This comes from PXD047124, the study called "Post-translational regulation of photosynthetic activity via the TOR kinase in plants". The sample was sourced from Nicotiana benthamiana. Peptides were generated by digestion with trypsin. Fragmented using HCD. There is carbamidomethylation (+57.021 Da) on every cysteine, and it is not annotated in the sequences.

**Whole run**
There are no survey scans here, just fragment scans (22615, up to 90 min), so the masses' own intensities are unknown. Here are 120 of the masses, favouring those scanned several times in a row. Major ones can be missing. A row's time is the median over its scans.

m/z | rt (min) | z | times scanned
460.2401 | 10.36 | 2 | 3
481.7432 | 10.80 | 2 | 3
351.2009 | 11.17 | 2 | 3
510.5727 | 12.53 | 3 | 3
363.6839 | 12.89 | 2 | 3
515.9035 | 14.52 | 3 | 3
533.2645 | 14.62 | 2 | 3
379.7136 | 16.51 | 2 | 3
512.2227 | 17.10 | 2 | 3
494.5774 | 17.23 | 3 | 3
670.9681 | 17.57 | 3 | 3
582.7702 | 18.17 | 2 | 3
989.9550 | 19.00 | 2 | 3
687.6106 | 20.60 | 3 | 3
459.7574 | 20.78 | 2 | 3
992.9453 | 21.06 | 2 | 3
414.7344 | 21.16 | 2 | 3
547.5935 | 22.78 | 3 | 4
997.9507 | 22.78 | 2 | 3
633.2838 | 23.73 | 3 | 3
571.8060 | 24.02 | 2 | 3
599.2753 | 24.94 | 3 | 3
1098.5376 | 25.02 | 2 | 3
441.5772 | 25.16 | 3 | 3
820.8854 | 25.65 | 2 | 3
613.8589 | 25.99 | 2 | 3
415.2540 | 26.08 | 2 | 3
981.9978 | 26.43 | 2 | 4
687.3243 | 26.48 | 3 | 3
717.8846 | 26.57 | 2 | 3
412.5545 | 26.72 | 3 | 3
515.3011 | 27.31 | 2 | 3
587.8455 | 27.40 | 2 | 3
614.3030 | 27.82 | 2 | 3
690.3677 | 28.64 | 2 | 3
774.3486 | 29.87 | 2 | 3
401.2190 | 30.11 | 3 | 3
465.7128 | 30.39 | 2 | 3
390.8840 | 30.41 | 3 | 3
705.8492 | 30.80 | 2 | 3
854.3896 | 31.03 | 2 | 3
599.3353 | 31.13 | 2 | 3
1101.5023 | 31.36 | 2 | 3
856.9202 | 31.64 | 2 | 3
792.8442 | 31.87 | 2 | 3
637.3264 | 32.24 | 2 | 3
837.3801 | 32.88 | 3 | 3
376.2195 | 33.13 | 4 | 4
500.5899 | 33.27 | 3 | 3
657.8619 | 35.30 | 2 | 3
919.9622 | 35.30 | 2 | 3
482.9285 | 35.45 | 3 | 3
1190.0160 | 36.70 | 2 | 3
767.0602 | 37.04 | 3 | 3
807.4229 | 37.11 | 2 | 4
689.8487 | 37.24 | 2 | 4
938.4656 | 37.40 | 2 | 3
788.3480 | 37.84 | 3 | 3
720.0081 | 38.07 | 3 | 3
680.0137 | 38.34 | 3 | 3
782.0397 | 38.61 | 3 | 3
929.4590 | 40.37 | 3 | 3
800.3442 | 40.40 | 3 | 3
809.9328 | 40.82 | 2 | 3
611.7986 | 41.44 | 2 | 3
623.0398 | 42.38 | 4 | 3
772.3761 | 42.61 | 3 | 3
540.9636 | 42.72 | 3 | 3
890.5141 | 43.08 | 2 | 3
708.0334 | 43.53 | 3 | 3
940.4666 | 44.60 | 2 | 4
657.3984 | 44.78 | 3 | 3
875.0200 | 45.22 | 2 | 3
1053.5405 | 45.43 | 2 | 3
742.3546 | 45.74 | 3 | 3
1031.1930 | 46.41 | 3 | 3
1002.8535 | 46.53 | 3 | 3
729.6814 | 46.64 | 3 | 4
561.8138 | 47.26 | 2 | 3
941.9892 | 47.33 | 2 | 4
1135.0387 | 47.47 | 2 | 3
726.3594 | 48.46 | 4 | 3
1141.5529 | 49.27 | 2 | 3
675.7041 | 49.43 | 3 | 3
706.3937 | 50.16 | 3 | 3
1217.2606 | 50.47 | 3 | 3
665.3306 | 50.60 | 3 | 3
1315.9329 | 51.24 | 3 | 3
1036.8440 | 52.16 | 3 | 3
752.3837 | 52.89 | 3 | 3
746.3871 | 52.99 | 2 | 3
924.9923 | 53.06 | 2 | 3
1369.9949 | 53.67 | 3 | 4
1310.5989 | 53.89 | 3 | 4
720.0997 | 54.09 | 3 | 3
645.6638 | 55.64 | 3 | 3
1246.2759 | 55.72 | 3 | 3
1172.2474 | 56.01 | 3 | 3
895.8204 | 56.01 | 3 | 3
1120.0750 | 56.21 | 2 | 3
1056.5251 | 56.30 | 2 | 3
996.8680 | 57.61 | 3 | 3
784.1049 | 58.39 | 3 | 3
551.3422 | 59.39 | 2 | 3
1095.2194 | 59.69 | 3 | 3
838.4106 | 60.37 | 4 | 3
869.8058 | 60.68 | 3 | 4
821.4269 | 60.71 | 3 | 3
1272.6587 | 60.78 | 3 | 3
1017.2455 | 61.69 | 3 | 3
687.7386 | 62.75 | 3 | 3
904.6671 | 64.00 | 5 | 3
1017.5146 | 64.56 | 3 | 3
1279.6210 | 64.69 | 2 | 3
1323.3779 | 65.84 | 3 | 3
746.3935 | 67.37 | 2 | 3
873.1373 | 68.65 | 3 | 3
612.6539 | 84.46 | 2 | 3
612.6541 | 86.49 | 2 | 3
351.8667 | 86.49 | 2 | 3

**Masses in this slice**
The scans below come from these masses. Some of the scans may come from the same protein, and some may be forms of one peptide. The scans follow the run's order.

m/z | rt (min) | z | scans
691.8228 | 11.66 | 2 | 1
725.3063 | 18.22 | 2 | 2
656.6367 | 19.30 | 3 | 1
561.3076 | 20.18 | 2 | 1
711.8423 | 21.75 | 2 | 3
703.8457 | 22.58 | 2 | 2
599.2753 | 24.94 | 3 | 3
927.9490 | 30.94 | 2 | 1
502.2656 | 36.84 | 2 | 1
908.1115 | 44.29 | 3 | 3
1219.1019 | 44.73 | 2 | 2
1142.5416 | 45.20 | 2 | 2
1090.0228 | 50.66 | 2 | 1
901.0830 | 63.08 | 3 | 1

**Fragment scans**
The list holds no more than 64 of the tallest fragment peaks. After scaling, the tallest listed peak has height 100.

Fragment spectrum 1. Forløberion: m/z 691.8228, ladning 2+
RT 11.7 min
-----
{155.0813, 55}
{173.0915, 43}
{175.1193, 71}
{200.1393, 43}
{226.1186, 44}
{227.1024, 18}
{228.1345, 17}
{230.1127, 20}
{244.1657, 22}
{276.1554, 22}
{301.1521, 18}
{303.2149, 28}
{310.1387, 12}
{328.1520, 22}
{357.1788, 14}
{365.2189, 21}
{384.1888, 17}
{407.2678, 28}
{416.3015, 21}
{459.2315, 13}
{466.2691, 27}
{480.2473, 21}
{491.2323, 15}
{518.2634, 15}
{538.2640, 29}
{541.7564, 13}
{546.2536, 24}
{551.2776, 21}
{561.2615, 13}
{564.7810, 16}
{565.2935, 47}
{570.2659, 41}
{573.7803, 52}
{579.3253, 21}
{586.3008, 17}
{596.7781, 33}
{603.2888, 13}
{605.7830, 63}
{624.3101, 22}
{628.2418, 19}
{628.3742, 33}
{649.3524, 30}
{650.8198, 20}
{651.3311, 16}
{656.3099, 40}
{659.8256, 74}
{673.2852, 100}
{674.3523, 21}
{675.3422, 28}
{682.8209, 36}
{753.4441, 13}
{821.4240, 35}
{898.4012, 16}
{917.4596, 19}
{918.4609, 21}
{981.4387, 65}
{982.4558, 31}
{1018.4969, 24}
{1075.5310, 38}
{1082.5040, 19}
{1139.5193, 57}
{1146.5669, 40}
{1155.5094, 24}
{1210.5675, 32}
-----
Possible sequences:
- ATAGTCEEM(+15.99)IKR	0.99
Protein: Ribulose bisphosphate carboxylase large chain (rbcL, Q3C1J4, Nicotiana sylvestris)
Fragment matches: 155.0813: b2-H2O, 173.0915: b2, 175.1193: y1, 226.1186: b3-H2O, 230.1127: internal-TAG, 301.1521: b4, 303.2149: y2, 384.1888: b5-H2O, 416.3015: y3, 459.2315: y7-CH4SO(2+), 491.2323: y7(2+), 518.2634: internal-EM(+15.99)IK, 538.2640: y9-CH4SO(2+), 541.7564: y8(2+), 561.2615: y9-H2O(2+), 570.2659: y9(2+), 596.7781: y10-H2O(2+), 605.7830: y10(2+), 624.3101: y11-CH4SO(2+), 656.3099: y11(2+), 659.8256: prec-CH4SO(2+), 675.3422: y5-NH3, 682.8209: prec-H2O(2+), 821.4240: y6, 917.4596: y7-CH4SO, 918.4609: y7-CH4SO isotope, 981.4387: y7, 1075.5310: y9-CH4SO, 1082.5040: y8, 1139.5193: y9, 1146.5669: y10-CH4SO, 1210.5675: y10

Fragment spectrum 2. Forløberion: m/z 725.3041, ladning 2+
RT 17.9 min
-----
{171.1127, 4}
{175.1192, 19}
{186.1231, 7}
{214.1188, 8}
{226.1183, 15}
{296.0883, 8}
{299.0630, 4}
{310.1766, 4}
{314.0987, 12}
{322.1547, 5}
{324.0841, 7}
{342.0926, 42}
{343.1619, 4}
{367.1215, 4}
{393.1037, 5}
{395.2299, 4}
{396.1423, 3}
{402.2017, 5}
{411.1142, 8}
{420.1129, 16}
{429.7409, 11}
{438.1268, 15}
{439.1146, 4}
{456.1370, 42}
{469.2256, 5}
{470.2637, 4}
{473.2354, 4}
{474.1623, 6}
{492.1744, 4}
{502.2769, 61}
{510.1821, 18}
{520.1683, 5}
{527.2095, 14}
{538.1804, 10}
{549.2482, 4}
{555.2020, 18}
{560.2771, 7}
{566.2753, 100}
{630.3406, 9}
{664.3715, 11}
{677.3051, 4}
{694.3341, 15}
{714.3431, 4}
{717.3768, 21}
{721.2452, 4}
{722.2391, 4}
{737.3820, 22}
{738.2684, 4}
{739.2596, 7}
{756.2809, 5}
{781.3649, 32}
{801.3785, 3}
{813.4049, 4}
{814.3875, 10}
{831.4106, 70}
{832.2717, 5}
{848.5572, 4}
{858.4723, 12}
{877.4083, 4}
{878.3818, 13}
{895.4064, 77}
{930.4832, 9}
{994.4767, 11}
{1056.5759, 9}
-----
Possible sequences:
- D(-18.01)DENVNSQPFM(+15.99)R	0.35
- DD(-18.01)ENVNSQPFM(+15.99)R	0.35
- DDE(-18.01)NVNSQPFM(+15.99)R	0.20
Protein: Ribulose bisphosphate carboxylase large chain (rbcL, Q3C1J4, Nicotiana sylvestris)
Fragment matches, assuming the first: 175.1192: y1, 186.1231: internal-NV-CO, 214.1188: internal-NV, 226.1183: internal-QP, 314.0987: a3, 322.1547: y2, 324.0841: b3-H2O, 342.0926: b3, 343.1619: internal-ENV, 438.1268: b4-H2O, 439.1146: b4-NH3, 456.1370: b4, 469.2256: y3, 502.2769: y4-CH4SO, 527.2095: a5, 538.1804: b5-NH3, 549.2482: y4-NH3, 555.2020: b5, 566.2753: y4, 677.3051: y5-NH3, 694.3341: y5, 738.2684: b7-H2O, 739.2596: b7-NH3, 756.2809: b7, 781.3649: y6, 831.4106: y7-CH4SO, 878.3818: y7-NH3, 895.4064: y7, 930.4832: y8-CH4SO, 994.4767: y8

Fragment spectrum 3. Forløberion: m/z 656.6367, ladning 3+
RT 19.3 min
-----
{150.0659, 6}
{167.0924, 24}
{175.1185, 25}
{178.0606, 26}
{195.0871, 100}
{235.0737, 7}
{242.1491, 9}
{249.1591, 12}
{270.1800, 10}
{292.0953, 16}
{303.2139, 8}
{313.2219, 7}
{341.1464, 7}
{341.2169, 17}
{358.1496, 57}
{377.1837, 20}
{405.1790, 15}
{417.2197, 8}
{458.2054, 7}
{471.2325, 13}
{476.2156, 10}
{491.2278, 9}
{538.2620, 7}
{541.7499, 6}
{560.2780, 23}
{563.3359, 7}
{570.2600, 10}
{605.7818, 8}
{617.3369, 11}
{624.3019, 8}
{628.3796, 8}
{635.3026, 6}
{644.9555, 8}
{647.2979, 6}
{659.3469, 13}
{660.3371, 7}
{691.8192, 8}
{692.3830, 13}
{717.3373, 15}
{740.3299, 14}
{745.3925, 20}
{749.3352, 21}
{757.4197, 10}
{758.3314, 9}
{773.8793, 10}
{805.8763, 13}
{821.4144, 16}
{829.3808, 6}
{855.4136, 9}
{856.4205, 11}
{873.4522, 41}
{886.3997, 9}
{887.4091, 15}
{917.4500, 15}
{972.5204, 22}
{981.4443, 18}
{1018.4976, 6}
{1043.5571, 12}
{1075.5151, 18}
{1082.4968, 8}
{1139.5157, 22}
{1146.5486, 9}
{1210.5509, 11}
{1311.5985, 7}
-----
Compared with scan 1, the neutral mass is about 585.26 Da heavier. Recurring here: scan 1's y7, y7(2+), y8, y8(2+), y9, y9(2+), y10 and y10(2+). Moved by the same mass: that scan's b4 to 886.3997 (b9 here).
Possible sequences:
- GHYLN(+0.98)ATAGTCEEM(+15.99)IKR	0.98
Protein: Ribulose bisphosphate carboxylase large chain (rbcL, Q3C1J4, Nicotiana sylvestris)
Fragment matches: 167.0924: a2, 175.1185: y1, 195.0871: b2, 303.2139: y2, 358.1496: b3, 471.2325: b4, 491.2278: y7(2+), 538.2620: y9-CH4SO(2+), 541.7499: y8(2+), 563.3359: y4, 570.2600: y9(2+), 605.7818: y10(2+), 628.3796: y5-CH4SO, 635.3026: prec-CH4SO(3+), 647.2979: y11-H2O(2+), 691.8192: y12(2+), 717.3373: y13-CH4SO(2+), 740.3299: b7-H2O, 749.3352: y13(2+), 757.4197: y6-CH4SO, 773.8793: y14-CH4SO(2+), 805.8763: y14(2+), 821.4144: y6, 829.3808: b8, 855.4136: y15-CH4SO(2+), 886.3997: b9, 887.4091: y15(2+), 917.4500: y7-CH4SO, 981.4443: y7, 1018.4976: y8-CH4SO, 1075.5151: y9-CH4SO, 1082.4968: y8, 1139.5157: y9, 1146.5486: y10-CH4SO, 1210.5509: y10, 1311.5985: y11

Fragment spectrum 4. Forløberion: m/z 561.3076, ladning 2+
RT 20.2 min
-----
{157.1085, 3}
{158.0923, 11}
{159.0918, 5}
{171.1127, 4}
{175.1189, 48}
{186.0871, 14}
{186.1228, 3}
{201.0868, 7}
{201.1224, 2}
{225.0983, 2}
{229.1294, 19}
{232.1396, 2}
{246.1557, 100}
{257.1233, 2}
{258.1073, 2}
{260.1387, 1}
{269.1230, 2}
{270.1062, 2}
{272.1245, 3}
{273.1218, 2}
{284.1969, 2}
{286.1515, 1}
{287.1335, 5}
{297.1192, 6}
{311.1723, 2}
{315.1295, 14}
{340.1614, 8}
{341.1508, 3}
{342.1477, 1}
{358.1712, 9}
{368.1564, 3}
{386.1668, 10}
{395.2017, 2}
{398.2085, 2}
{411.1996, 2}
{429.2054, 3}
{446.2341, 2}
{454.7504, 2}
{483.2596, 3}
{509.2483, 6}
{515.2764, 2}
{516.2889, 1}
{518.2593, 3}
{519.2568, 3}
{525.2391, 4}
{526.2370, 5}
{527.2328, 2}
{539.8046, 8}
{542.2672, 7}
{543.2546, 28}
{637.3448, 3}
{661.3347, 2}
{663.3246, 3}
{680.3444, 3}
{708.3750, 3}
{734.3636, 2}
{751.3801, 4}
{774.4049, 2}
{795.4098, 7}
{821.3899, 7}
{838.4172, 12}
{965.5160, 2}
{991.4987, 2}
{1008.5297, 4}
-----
Possible sequences:
- LGLSAK(+43.01)NYGR	0.90
Protein: Ribulose bisphosphate carboxylase large chain (rbcL, Q3C1J4, Nicotiana sylvestris)
Fragment matches: 157.1085: y1-H2O, 158.0923: y1-NH3, 171.1127: b2, 175.1189: y1, 232.1396: y2, 284.1969: b3, 395.2017: y3, 411.1996: y7-NH3(2+), 509.2483: y4, 663.3246: y5-NH3, 680.3444: y5, 734.3636: y6-NH3, 751.3801: y6, 821.3899: y7-NH3, 838.4172: y7, 991.4987: y9-NH3, 1008.5297: y9

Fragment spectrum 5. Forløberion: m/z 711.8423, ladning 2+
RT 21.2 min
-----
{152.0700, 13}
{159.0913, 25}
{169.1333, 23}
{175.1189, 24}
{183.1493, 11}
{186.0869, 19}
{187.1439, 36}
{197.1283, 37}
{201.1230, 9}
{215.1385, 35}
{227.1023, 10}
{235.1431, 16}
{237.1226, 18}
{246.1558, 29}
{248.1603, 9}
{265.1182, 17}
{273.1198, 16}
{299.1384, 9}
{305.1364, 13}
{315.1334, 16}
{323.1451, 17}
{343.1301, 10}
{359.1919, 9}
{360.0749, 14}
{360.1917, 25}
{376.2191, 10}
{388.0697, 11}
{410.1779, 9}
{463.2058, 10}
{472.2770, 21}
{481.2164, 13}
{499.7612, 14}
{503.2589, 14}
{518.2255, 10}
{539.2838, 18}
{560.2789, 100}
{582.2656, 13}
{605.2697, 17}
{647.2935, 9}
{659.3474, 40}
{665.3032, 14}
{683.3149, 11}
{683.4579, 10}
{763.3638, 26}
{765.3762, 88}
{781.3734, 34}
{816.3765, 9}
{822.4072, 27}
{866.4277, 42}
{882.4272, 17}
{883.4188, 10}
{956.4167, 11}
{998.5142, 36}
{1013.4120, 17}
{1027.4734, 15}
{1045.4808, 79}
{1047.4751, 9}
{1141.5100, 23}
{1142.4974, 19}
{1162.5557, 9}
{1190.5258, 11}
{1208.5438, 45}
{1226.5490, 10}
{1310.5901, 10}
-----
Possible sequences:
- LTYYTP(+15.99)EYQTK	0.60
Protein: Ribulose bisphosphate carboxylase large chain (rbcL, Q3C1J4, Nicotiana sylvestris), if the peptide is right
Fragment matches: 187.1439: a2, 197.1283: b2-H2O, 215.1385: b2, 248.1603: y2, 359.1919: y3-NH3, 360.1917: b3-H2O, 376.2191: y3, 539.2838: y4, 763.3638: y6-H2O, 781.3734: y6, 882.4272: y7, 1027.4734: y8-H2O, 1045.4808: y8, 1047.4751: b8, 1190.5258: y9-H2O, 1208.5438: y9

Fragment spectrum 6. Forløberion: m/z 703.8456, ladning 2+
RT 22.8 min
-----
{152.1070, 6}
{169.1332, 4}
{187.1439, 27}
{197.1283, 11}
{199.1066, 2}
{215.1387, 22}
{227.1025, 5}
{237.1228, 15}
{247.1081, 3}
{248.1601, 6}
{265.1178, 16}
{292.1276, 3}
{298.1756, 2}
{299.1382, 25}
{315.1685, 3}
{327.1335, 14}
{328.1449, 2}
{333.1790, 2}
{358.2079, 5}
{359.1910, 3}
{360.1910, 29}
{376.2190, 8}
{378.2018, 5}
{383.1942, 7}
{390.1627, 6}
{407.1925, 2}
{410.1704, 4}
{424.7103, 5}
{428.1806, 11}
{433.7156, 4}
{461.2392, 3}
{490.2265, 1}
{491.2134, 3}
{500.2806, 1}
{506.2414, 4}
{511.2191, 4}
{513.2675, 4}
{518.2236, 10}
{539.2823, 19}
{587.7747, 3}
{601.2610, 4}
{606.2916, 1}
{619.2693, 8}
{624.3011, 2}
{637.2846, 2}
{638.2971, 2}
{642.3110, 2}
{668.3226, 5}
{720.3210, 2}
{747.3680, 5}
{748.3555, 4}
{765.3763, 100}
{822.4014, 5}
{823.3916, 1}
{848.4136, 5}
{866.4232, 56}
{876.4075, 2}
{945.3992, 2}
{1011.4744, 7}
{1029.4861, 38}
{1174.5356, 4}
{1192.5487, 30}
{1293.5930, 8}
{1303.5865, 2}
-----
Possible sequences:
- LTYYTPEYQTK	0.99
Protein: Ribulose bisphosphate carboxylase large chain (rbcL, Q3C1J4, Nicotiana sylvestris)
Fragment matches: 187.1439: a2, 197.1283: b2-H2O, 199.1066: internal-TP, 215.1387: b2, 227.1025: internal-PE, 237.1228: internal-TY-CO, 247.1081: internal-TY-H2O, 248.1601: y2, 265.1178: internal-TY, 292.1276: internal-YQ, 299.1382: internal-YY-CO, 327.1335: internal-YY, 358.2079: y3-H2O, 359.1910: y3-NH3, 360.1910: b3-H2O, 376.2190: y3, 378.2018: b3, 383.1942: y6(2+), 390.1627: internal-PEY, 410.1704: internal-TYY-H2O, 424.7103: y7-H2O(2+), 428.1806: internal-TYY, 433.7156: y7(2+), 491.2134: internal-YTPE, 506.2414: y8-H2O(2+), 518.2236: internal-PEYQ, 539.2823: y4, 587.7747: y9-H2O(2+), 619.2693: internal-PEYQT, 624.3011: b5-H2O, 638.2971: y10-H2O(2+), 642.3110: b5, 668.3226: y5, 747.3680: y6-H2O, 748.3555: y6-NH3, 765.3763: y6, 848.4136: y7-H2O, 866.4232: y7, 1011.4744: y8-H2O, 1029.4861: y8, 1174.5356: y9-H2O, 1192.5487: y9, 1293.5930: y10

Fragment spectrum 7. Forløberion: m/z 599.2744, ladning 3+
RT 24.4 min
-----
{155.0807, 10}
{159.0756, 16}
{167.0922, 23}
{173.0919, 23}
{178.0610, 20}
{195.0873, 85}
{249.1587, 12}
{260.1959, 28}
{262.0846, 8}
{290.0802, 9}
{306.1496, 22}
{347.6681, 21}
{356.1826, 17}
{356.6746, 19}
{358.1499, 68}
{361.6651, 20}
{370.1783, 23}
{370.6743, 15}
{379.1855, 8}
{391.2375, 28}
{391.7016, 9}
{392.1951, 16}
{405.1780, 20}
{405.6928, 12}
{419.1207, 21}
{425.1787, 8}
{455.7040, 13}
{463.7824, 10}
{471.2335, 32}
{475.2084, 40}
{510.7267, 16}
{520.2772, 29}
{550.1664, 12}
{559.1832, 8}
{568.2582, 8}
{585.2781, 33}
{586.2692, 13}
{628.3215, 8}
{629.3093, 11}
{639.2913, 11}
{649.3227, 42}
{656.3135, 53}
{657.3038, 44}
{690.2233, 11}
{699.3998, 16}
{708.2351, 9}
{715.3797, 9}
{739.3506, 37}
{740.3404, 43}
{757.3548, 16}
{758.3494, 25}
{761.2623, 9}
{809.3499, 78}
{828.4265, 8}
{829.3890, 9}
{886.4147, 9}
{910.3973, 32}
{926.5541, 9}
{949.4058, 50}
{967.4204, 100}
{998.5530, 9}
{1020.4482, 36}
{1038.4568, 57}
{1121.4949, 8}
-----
Possible sequences:
- GHYLNATAGTCEEMIK with an M+1 precursor	0.85
Protein: Ribulose bisphosphate carboxylase large chain (rbcL, Q3C1J4, Nicotiana sylvestris)
Fragment matches: 155.0807: internal-AT-H2O, 159.0756: internal-GT, 167.0922: a2, 173.0919: internal-AT, 195.0873: b2, 260.1959: y2, 262.0846: internal-TC, 290.0802: internal-CE, 358.1499: b3, 370.1783: b7-H2O(2+), 370.6743: b7-NH3(2+), 379.1855: b7(2+), 391.2375: y3, 405.1780: y6(2+), 405.6928: b8-H2O(2+), 419.1207: internal-CEE, 455.7040: y7(2+), 471.2335: b4, 475.2084: y8-H2O(2+), 510.7267: y9-H2O(2+), 520.2772: y4, 550.1664: internal-CEEM, 585.2781: b5, 628.3215: a6, 639.2913: b6-NH3, 649.3227: y5, 656.3135: b6, 739.3506: b7-H2O, 740.3404: b7-NH3, 757.3548: b7, 809.3499: y6, 910.3973: y7, 949.4058: y8-H2O, 967.4204: y8, 1020.4482: y9-H2O, 1038.4568: y9, 1121.4949: y10-H2O

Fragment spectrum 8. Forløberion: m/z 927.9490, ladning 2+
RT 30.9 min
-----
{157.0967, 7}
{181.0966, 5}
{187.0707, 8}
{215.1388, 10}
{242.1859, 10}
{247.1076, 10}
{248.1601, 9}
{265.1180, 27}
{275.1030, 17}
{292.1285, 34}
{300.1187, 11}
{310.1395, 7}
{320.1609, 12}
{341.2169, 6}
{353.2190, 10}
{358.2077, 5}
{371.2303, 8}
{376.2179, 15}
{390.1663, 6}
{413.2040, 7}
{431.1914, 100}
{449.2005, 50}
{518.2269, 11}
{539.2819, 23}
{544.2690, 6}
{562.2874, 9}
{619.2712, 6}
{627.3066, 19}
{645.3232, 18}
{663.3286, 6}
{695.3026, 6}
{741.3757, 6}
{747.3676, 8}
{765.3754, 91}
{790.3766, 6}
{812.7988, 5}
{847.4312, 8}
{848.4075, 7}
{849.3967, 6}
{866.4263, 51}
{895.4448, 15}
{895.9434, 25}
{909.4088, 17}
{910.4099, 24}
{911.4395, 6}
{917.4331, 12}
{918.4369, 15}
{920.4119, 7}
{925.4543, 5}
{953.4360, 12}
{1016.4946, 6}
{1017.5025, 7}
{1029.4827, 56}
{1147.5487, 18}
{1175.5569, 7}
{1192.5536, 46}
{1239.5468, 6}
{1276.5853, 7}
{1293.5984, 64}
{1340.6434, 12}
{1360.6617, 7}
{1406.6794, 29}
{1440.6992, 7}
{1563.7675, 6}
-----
Compared with scan 6, the neutral mass is about 448.21 Da heavier. Recurring here: scan 6's y2, y3, y4, y6, y7, y8, y9 and y10.
Possible sequences:
- EYK(+27.99)LTYYTPEYQTK	0.90
Protein: Ribulose bisphosphate carboxylase large chain (rbcL, Q3C1J4, Nicotiana sylvestris)
Fragment matches: 215.1388: internal-LT, 248.1601: y2, 265.1180: a2, 275.1030: b2-H2O, 292.1285: internal-YQ, 320.1609: internal-YK(+27.99), 353.2190: internal-K(+27.99)LT-H2O, 358.2077: y3-H2O, 371.2303: internal-K(+27.99)LT, 376.2179: y3, 390.1663: internal-PEY, 431.1914: b3-H2O, 449.2005: b3, 518.2269: internal-PEYQ, 539.2819: y4, 544.2690: b4-H2O, 562.2874: b4, 619.2712: internal-PEYQT, 645.3232: b5-H2O, 663.3286: b5, 747.3676: y6-H2O, 765.3754: y6, 848.4075: y7-H2O, 849.3967: y7-NH3, 866.4263: y7, 1029.4827: y8, 1192.5536: y9, 1276.5853: y10-NH3, 1293.5984: y10, 1406.6794: y11

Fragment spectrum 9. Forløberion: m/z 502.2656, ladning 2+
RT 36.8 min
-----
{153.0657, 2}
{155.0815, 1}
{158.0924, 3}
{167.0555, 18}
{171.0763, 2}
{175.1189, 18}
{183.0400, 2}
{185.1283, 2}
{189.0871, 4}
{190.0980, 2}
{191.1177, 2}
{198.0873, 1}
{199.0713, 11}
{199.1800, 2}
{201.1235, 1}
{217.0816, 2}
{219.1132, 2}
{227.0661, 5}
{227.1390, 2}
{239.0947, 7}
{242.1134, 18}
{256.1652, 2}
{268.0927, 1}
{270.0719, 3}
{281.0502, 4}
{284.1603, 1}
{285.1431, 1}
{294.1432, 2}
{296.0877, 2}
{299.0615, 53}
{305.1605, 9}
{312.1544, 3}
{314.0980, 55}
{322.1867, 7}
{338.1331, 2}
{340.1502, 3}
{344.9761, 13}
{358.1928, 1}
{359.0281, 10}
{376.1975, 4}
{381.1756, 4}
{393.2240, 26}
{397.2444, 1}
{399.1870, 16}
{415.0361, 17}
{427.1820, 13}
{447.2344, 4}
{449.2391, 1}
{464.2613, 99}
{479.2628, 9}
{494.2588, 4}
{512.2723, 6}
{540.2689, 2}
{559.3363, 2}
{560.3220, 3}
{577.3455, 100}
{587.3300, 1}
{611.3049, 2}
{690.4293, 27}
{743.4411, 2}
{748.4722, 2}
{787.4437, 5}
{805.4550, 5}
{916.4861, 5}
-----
Possible sequences:
- D(-18.01)TDILAAFR	0.30
- DT(-18.01)DILAAFR	0.30
- DTD(-18.01)ILAAFR	0.30
Protein: Ribulose bisphosphate carboxylase large chain (rbcL, Q3C1J4, Nicotiana sylvestris)
Fragment matches, assuming the first: 158.0924: y1-NH3, 171.0763: a2, 175.1189: y1, 185.1283: internal-LA, 189.0871: internal-TD-CO, 191.1177: internal-AF-CO, 199.0713: b2, 217.0816: internal-TD, 219.1132: internal-AF, 256.1652: internal-LAA, 296.0877: b3-H2O, 305.1605: y2-NH3, 314.0980: b3, 322.1867: y2, 376.1975: y3-NH3, 393.2240: y3, 399.1870: a4, 427.1820: b4, 447.2344: y4-NH3, 464.2613: y4, 512.2723: a5, 540.2689: b5, 560.3220: y5-NH3, 577.3455: y5, 611.3049: b6, 690.4293: y6, 787.4437: y7-H2O, 805.4550: y7

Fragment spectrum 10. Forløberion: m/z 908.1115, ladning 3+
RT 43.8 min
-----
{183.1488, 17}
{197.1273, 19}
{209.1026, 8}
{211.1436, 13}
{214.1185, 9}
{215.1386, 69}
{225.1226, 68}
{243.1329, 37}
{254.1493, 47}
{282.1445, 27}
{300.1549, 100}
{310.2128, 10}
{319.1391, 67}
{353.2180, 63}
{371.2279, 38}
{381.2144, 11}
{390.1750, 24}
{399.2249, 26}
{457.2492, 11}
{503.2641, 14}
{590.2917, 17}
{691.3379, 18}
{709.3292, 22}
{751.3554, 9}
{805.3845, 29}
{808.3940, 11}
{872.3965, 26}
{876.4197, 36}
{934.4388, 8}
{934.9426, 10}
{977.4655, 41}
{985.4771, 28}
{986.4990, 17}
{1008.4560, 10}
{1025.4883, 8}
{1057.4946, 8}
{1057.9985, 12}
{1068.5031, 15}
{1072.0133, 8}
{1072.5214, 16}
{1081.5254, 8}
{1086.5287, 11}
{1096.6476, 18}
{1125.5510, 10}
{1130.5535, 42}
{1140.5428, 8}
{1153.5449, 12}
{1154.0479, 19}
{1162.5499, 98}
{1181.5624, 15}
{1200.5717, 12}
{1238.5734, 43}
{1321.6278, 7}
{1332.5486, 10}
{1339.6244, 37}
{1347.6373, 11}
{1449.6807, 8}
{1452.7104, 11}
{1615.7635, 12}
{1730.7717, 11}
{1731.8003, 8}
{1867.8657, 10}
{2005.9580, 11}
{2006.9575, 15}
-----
Possible sequences:
- ELGVPIVM(+15.99)HDYLTGGFTANTSLAHY	0.95
Protein: Ribulose bisphosphate carboxylase large chain (rbcL, Q3C1J4, Nicotiana sylvestris)
Fragment matches: 183.1488: internal-PI-CO, 197.1273: internal-VP, 209.1026: internal-AH, 211.1436: internal-PI, 215.1386: a2, 225.1226: b2-H2O, 243.1329: b2, 254.1493: internal-GVP, 282.1445: b3-H2O, 300.1549: b3, 310.2128: internal-VPI, 319.1391: y2, 371.2279: a4, 381.2144: b4-H2O, 390.1750: y3, 399.2249: b4, 457.2492: internal-PIVM(+15.99), 503.2641: y4, 590.2917: y5, 691.3379: y6, 709.3292: internal-PIVM(+15.99)HD, 805.3845: y7, 808.3940: y15(2+), 876.4197: y8, 934.4388: y17(2+), 934.9426: y17(2+) isotope, 977.4655: y9, 1025.4883: y19-CH4SO(2+), 1057.4946: y19(2+), 1057.9985: b20-H2O(2+), 1130.5535: y21-CH4SO(2+), 1153.5449: y21-H2O(2+), 1154.0479: y21-NH3(2+), 1162.5499: y21(2+), 1181.5624: y11, 1238.5734: y12, 1321.6278: y13-H2O, 1339.6244: y13, 1452.7104: y14, 1615.7635: y15, 1730.7717: y16, 1867.8657: y17

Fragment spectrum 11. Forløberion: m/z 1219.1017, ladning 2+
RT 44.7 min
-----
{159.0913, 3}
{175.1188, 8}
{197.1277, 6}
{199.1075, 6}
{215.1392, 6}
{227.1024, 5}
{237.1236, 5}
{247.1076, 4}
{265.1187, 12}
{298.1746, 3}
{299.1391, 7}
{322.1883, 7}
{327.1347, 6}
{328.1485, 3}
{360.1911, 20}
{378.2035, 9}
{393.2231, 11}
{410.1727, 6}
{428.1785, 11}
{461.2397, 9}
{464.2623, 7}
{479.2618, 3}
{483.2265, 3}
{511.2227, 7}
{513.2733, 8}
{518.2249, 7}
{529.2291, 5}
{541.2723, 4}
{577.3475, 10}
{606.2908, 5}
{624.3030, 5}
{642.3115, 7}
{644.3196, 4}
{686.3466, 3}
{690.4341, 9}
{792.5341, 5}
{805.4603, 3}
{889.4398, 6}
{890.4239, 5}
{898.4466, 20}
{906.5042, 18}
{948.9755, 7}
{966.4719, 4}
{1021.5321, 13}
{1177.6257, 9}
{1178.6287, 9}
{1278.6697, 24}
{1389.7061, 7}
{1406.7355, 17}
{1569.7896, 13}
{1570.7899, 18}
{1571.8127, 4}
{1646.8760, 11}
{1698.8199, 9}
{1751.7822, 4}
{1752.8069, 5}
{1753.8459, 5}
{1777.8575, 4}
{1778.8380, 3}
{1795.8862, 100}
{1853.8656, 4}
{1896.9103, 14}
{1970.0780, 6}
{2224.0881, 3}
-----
Compared with scan 6, this peptide measures about 1030.51 Da heavier. Recurring here: that scan's b2, b3 and b5. Moved by the same mass: scan 6's y2 to 1278.6697 (y11 here), y3 to 1406.7355 (y12 here), y4 to 1569.7896 (y13 here), y5 to 1698.8199 (y14 here), y6 to 1795.8862 (y15 here).
Possible sequences:
- LTYYTPEYQTK(+27.99)DTDILAAFR	0.90
Protein: Ribulose bisphosphate carboxylase large chain (rbcL, Q3C1J4, Nicotiana sylvestris)
Fragment matches: 175.1188: y1, 197.1277: b2-H2O, 199.1075: internal-TP, 215.1392: b2, 227.1024: internal-PE, 237.1236: internal-TY-CO, 247.1076: internal-TY-H2O, 265.1187: internal-TY, 299.1391: internal-YY-CO, 322.1883: y2, 327.1347: internal-YY, 328.1485: internal-TPE, 360.1911: b3-H2O, 378.2035: b3, 393.2231: y3, 410.1727: internal-TYY-H2O, 428.1785: internal-TYY, 464.2623: y4, 513.2733: a4, 518.2249: internal-PEYQ, 529.2291: internal-TYYT, 541.2723: b4, 577.3475: y5, 624.3030: b5-H2O, 642.3115: b5, 690.4341: y6, 805.4603: y7, 889.4398: y15-H2O(2+), 898.4466: y15(2+), 906.5042: y8, 948.9755: y16(2+), 1021.5321: y9, 1177.6257: y10, 1178.6287: y10 isotope, 1278.6697: y11, 1389.7061: y12-NH3, 1406.7355: y12, 1569.7896: y13, 1570.7899: y13 isotope, 1698.8199: y14, 1777.8575: y15-H2O, 1778.8380: y15-NH3, 1795.8862: y15, 1896.9103: y16

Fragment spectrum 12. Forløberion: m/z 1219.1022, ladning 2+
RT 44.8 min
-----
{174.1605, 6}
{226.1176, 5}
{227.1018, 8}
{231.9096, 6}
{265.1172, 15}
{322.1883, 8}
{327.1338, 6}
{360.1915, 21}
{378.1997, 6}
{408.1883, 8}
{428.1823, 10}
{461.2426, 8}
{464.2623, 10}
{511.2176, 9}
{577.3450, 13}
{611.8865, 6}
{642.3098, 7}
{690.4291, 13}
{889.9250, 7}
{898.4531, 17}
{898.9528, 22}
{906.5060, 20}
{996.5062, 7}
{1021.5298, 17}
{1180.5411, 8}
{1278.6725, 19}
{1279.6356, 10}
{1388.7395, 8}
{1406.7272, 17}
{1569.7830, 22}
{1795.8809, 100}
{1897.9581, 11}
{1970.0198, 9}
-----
Same precursor as scan 11 and at about the same time. The peaks in common include that scan's y6, y8, y9, y11, y12, y13, y15 and y15(2+).
Possible sequences:
- LTYYTPEYQTK(+27.99)DTDILAAFR	0.75
- LTYYTPEYQT(+27.99)KDTDILAAFR	0.15
Protein: Ribulose bisphosphate carboxylase large chain (rbcL, Q3C1J4, Nicotiana sylvestris)
Fragment matches, assuming the first: 227.1018: internal-PE, 265.1172: internal-TY, 322.1883: y2, 327.1338: internal-YY, 360.1915: b3-H2O, 378.1997: b3, 428.1823: internal-TYY, 464.2623: y4, 577.3450: y5, 642.3098: b5, 690.4291: y6, 889.9250: y15-NH3(2+), 898.4531: y15(2+), 898.9528: y15(2+) isotope, 906.5060: y8, 1021.5298: y9, 1278.6725: y11, 1388.7395: y12-H2O, 1406.7272: y12, 1569.7830: y13, 1795.8809: y15

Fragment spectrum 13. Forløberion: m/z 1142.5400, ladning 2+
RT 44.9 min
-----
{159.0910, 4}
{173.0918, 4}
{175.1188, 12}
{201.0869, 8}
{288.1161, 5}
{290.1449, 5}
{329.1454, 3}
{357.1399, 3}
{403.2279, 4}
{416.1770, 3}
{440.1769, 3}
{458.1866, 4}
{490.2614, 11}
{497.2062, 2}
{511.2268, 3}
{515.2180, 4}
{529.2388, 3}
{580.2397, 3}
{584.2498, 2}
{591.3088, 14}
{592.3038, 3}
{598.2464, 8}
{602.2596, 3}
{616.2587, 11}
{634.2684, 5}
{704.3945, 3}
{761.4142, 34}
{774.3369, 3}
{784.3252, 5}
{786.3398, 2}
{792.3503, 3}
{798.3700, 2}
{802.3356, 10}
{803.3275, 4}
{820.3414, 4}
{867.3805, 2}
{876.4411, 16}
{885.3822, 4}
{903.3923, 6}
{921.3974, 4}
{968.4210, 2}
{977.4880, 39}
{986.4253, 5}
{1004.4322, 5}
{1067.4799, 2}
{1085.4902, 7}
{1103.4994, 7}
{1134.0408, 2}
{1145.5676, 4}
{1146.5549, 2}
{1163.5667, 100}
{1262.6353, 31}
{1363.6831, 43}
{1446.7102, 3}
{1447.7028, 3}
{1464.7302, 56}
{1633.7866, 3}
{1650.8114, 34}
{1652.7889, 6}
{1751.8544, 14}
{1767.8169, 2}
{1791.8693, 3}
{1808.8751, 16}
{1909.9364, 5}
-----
Possible sequences:
- AESSTGTWTTVWTDGLTSLDR	0.99
Protein: Ribulose bisphosphate carboxylase large chain (rbcL, Q3C1J4, Nicotiana sylvestris)
Fragment matches: 159.0910: immonium W, 173.0918: a2, 175.1188: y1, 201.0869: b2, 288.1161: b3, 290.1449: y2, 357.1399: b4-H2O, 403.2279: y3, 458.1866: b5-H2O, 490.2614: y4, 591.3088: y5, 616.2587: b7-H2O, 634.2684: b7, 704.3945: y6, 761.4142: y7, 792.3503: a8, 802.3356: b8-H2O, 820.3414: b8, 876.4411: y8, 921.3974: b9, 977.4880: y9, 1004.4322: b10-H2O, 1103.4994: b11-H2O, 1163.5667: y10, 1262.6353: y11, 1363.6831: y12, 1446.7102: y13-H2O, 1447.7028: y13-NH3, 1464.7302: y13, 1633.7866: y14-NH3, 1650.8114: y14, 1751.8544: y15, 1808.8751: y16, 1909.9364: y17

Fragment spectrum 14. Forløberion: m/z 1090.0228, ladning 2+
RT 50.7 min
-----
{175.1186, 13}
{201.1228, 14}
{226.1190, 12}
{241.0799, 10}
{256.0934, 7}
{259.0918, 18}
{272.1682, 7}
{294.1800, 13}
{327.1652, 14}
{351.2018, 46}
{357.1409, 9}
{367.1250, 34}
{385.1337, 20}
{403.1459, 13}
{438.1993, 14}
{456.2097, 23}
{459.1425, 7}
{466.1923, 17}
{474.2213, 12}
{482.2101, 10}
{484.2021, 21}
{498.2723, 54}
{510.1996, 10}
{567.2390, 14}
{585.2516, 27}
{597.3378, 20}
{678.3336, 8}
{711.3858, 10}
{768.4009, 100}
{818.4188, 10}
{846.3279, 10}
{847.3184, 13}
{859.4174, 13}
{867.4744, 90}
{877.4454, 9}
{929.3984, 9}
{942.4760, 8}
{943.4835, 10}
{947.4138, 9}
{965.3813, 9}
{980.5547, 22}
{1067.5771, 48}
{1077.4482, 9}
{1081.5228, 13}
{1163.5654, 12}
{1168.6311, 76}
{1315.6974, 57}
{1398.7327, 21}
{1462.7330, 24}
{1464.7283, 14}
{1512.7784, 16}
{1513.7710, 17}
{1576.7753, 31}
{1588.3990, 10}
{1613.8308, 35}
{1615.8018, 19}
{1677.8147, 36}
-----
Possible sequences:
- EEGSVTNM(+15.99)FTSIVGNVFGFK	0.99
Protein: Ribulose bisphosphate carboxylase large chain (rbcL, Q3C1J4, Nicotiana sylvestris)
Fragment matches: 201.1228: internal-VT, 241.0799: b2-H2O, 259.0918: b2, 294.1800: y2, 351.2018: y3, 385.1337: b4-H2O, 403.1459: b4, 484.2021: b5-H2O, 498.2723: y4, 510.1996: internal-TNM(+15.99)F, 585.2516: b6-H2O, 597.3378: y5, 711.3858: y6, 768.4009: y7, 846.3279: b8-H2O, 847.3184: b8-NH3, 867.4744: y8, 947.4138: b9-CH4SO, 980.5547: y9, 1067.5771: y10, 1168.6311: y11, 1315.6974: y12, 1398.7327: y13-CH4SO, 1462.7330: y13, 1512.7784: y14-CH4SO, 1513.7710: y14-CH4SO isotope, 1576.7753: y14, 1613.8308: y15-CH4SO, 1677.8147: y15

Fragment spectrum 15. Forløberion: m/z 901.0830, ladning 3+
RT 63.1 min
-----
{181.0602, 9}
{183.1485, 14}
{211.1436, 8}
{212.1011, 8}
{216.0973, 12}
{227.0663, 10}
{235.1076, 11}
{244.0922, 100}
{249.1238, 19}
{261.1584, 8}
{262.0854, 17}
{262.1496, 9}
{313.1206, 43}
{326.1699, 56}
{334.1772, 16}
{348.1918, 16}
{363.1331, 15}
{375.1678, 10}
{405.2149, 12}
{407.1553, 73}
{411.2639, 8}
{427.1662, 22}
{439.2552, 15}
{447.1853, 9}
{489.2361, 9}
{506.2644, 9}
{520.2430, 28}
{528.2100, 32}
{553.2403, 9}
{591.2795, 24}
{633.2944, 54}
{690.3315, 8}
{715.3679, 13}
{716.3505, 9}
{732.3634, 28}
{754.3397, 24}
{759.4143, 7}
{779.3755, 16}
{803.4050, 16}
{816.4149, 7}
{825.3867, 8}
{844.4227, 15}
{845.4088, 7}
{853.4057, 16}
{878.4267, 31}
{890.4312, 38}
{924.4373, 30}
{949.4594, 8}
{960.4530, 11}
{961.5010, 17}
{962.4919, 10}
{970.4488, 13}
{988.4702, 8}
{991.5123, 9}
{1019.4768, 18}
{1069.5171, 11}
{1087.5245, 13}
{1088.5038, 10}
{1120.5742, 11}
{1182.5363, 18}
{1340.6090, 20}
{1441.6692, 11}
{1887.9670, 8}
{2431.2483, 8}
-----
Possible sequences:
- DQYIAYVAYPLDLFEEGSVTNM(+15.99)F	0.99
Protein: Ribulose bisphosphate carboxylase large chain (rbcL, Q3C1J4, Nicotiana sylvestris)
Fragment matches: 216.0973: a2, 227.0663: b2-NH3, 244.0922: b2, 249.1238: y2-CH4SO, 313.1206: y2, 326.1699: internal-PLD, 334.1772: internal-AYV, 348.1918: internal-YIA, 363.1331: internal-TNM(+15.99), 405.2149: internal-QYI, 407.1553: b3, 427.1662: y3, 439.2552: internal-PLDL, 489.2361: internal-YPLD, 520.2430: b4, 528.2100: y4, 591.2795: b5, 715.3679: internal-PLDLFE, 754.3397: b6, 853.4057: b7, 924.4373: b8

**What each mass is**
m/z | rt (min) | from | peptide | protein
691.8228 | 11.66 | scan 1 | ATAGTCEEM(+15.99)IKR | rbcL
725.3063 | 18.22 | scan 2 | D(-18.01)DENVNSQPFM(+15.99)R (site uncertain) | rbcL
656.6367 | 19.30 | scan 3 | GHYLN(+0.98)ATAGTCEEM(+15.99)IKR | rbcL
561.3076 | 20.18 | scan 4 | LGLSAK(+43.01)NYGR | rbcL
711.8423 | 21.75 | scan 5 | LTYYTP(+15.99)EYQTK (uncertain) | rbcL, if the peptide is right
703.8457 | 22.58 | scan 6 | LTYYTPEYQTK | rbcL
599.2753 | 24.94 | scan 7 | GHYLNATAGTCEEMIK with an M+1 precursor | rbcL
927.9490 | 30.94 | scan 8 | EYK(+27.99)LTYYTPEYQTK | rbcL
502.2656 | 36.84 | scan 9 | D(-18.01)TDILAAFR (site uncertain) | rbcL
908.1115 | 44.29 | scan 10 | ELGVPIVM(+15.99)HDYLTGGFTANTSLAHY | rbcL
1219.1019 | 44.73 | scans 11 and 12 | LTYYTPEYQTK(+27.99)DTDILAAFR | rbcL
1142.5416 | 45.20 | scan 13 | AESSTGTWTTVWTDGLTSLDR | rbcL
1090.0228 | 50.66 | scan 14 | EEGSVTNM(+15.99)FTSIVGNVFGFK | rbcL
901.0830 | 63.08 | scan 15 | DQYIAYVAYPLDLFEEGSVTNM(+15.99)F | rbcL

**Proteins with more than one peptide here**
- Scans 1, 2, 3, 4, 6, 7, 8, 9, 10, 11, 12, 13, 14 and 15: 13 peptides of Ribulose bisphosphate carboxylase large chain (rbcL, Q3C1J4, Nicotiana sylvestris). These scans cover residues 19-41, 59-79, 95-128, 178-187, 202-213, 237-253 and 259-283 of its 477 residues. Scan 5 may belong here too.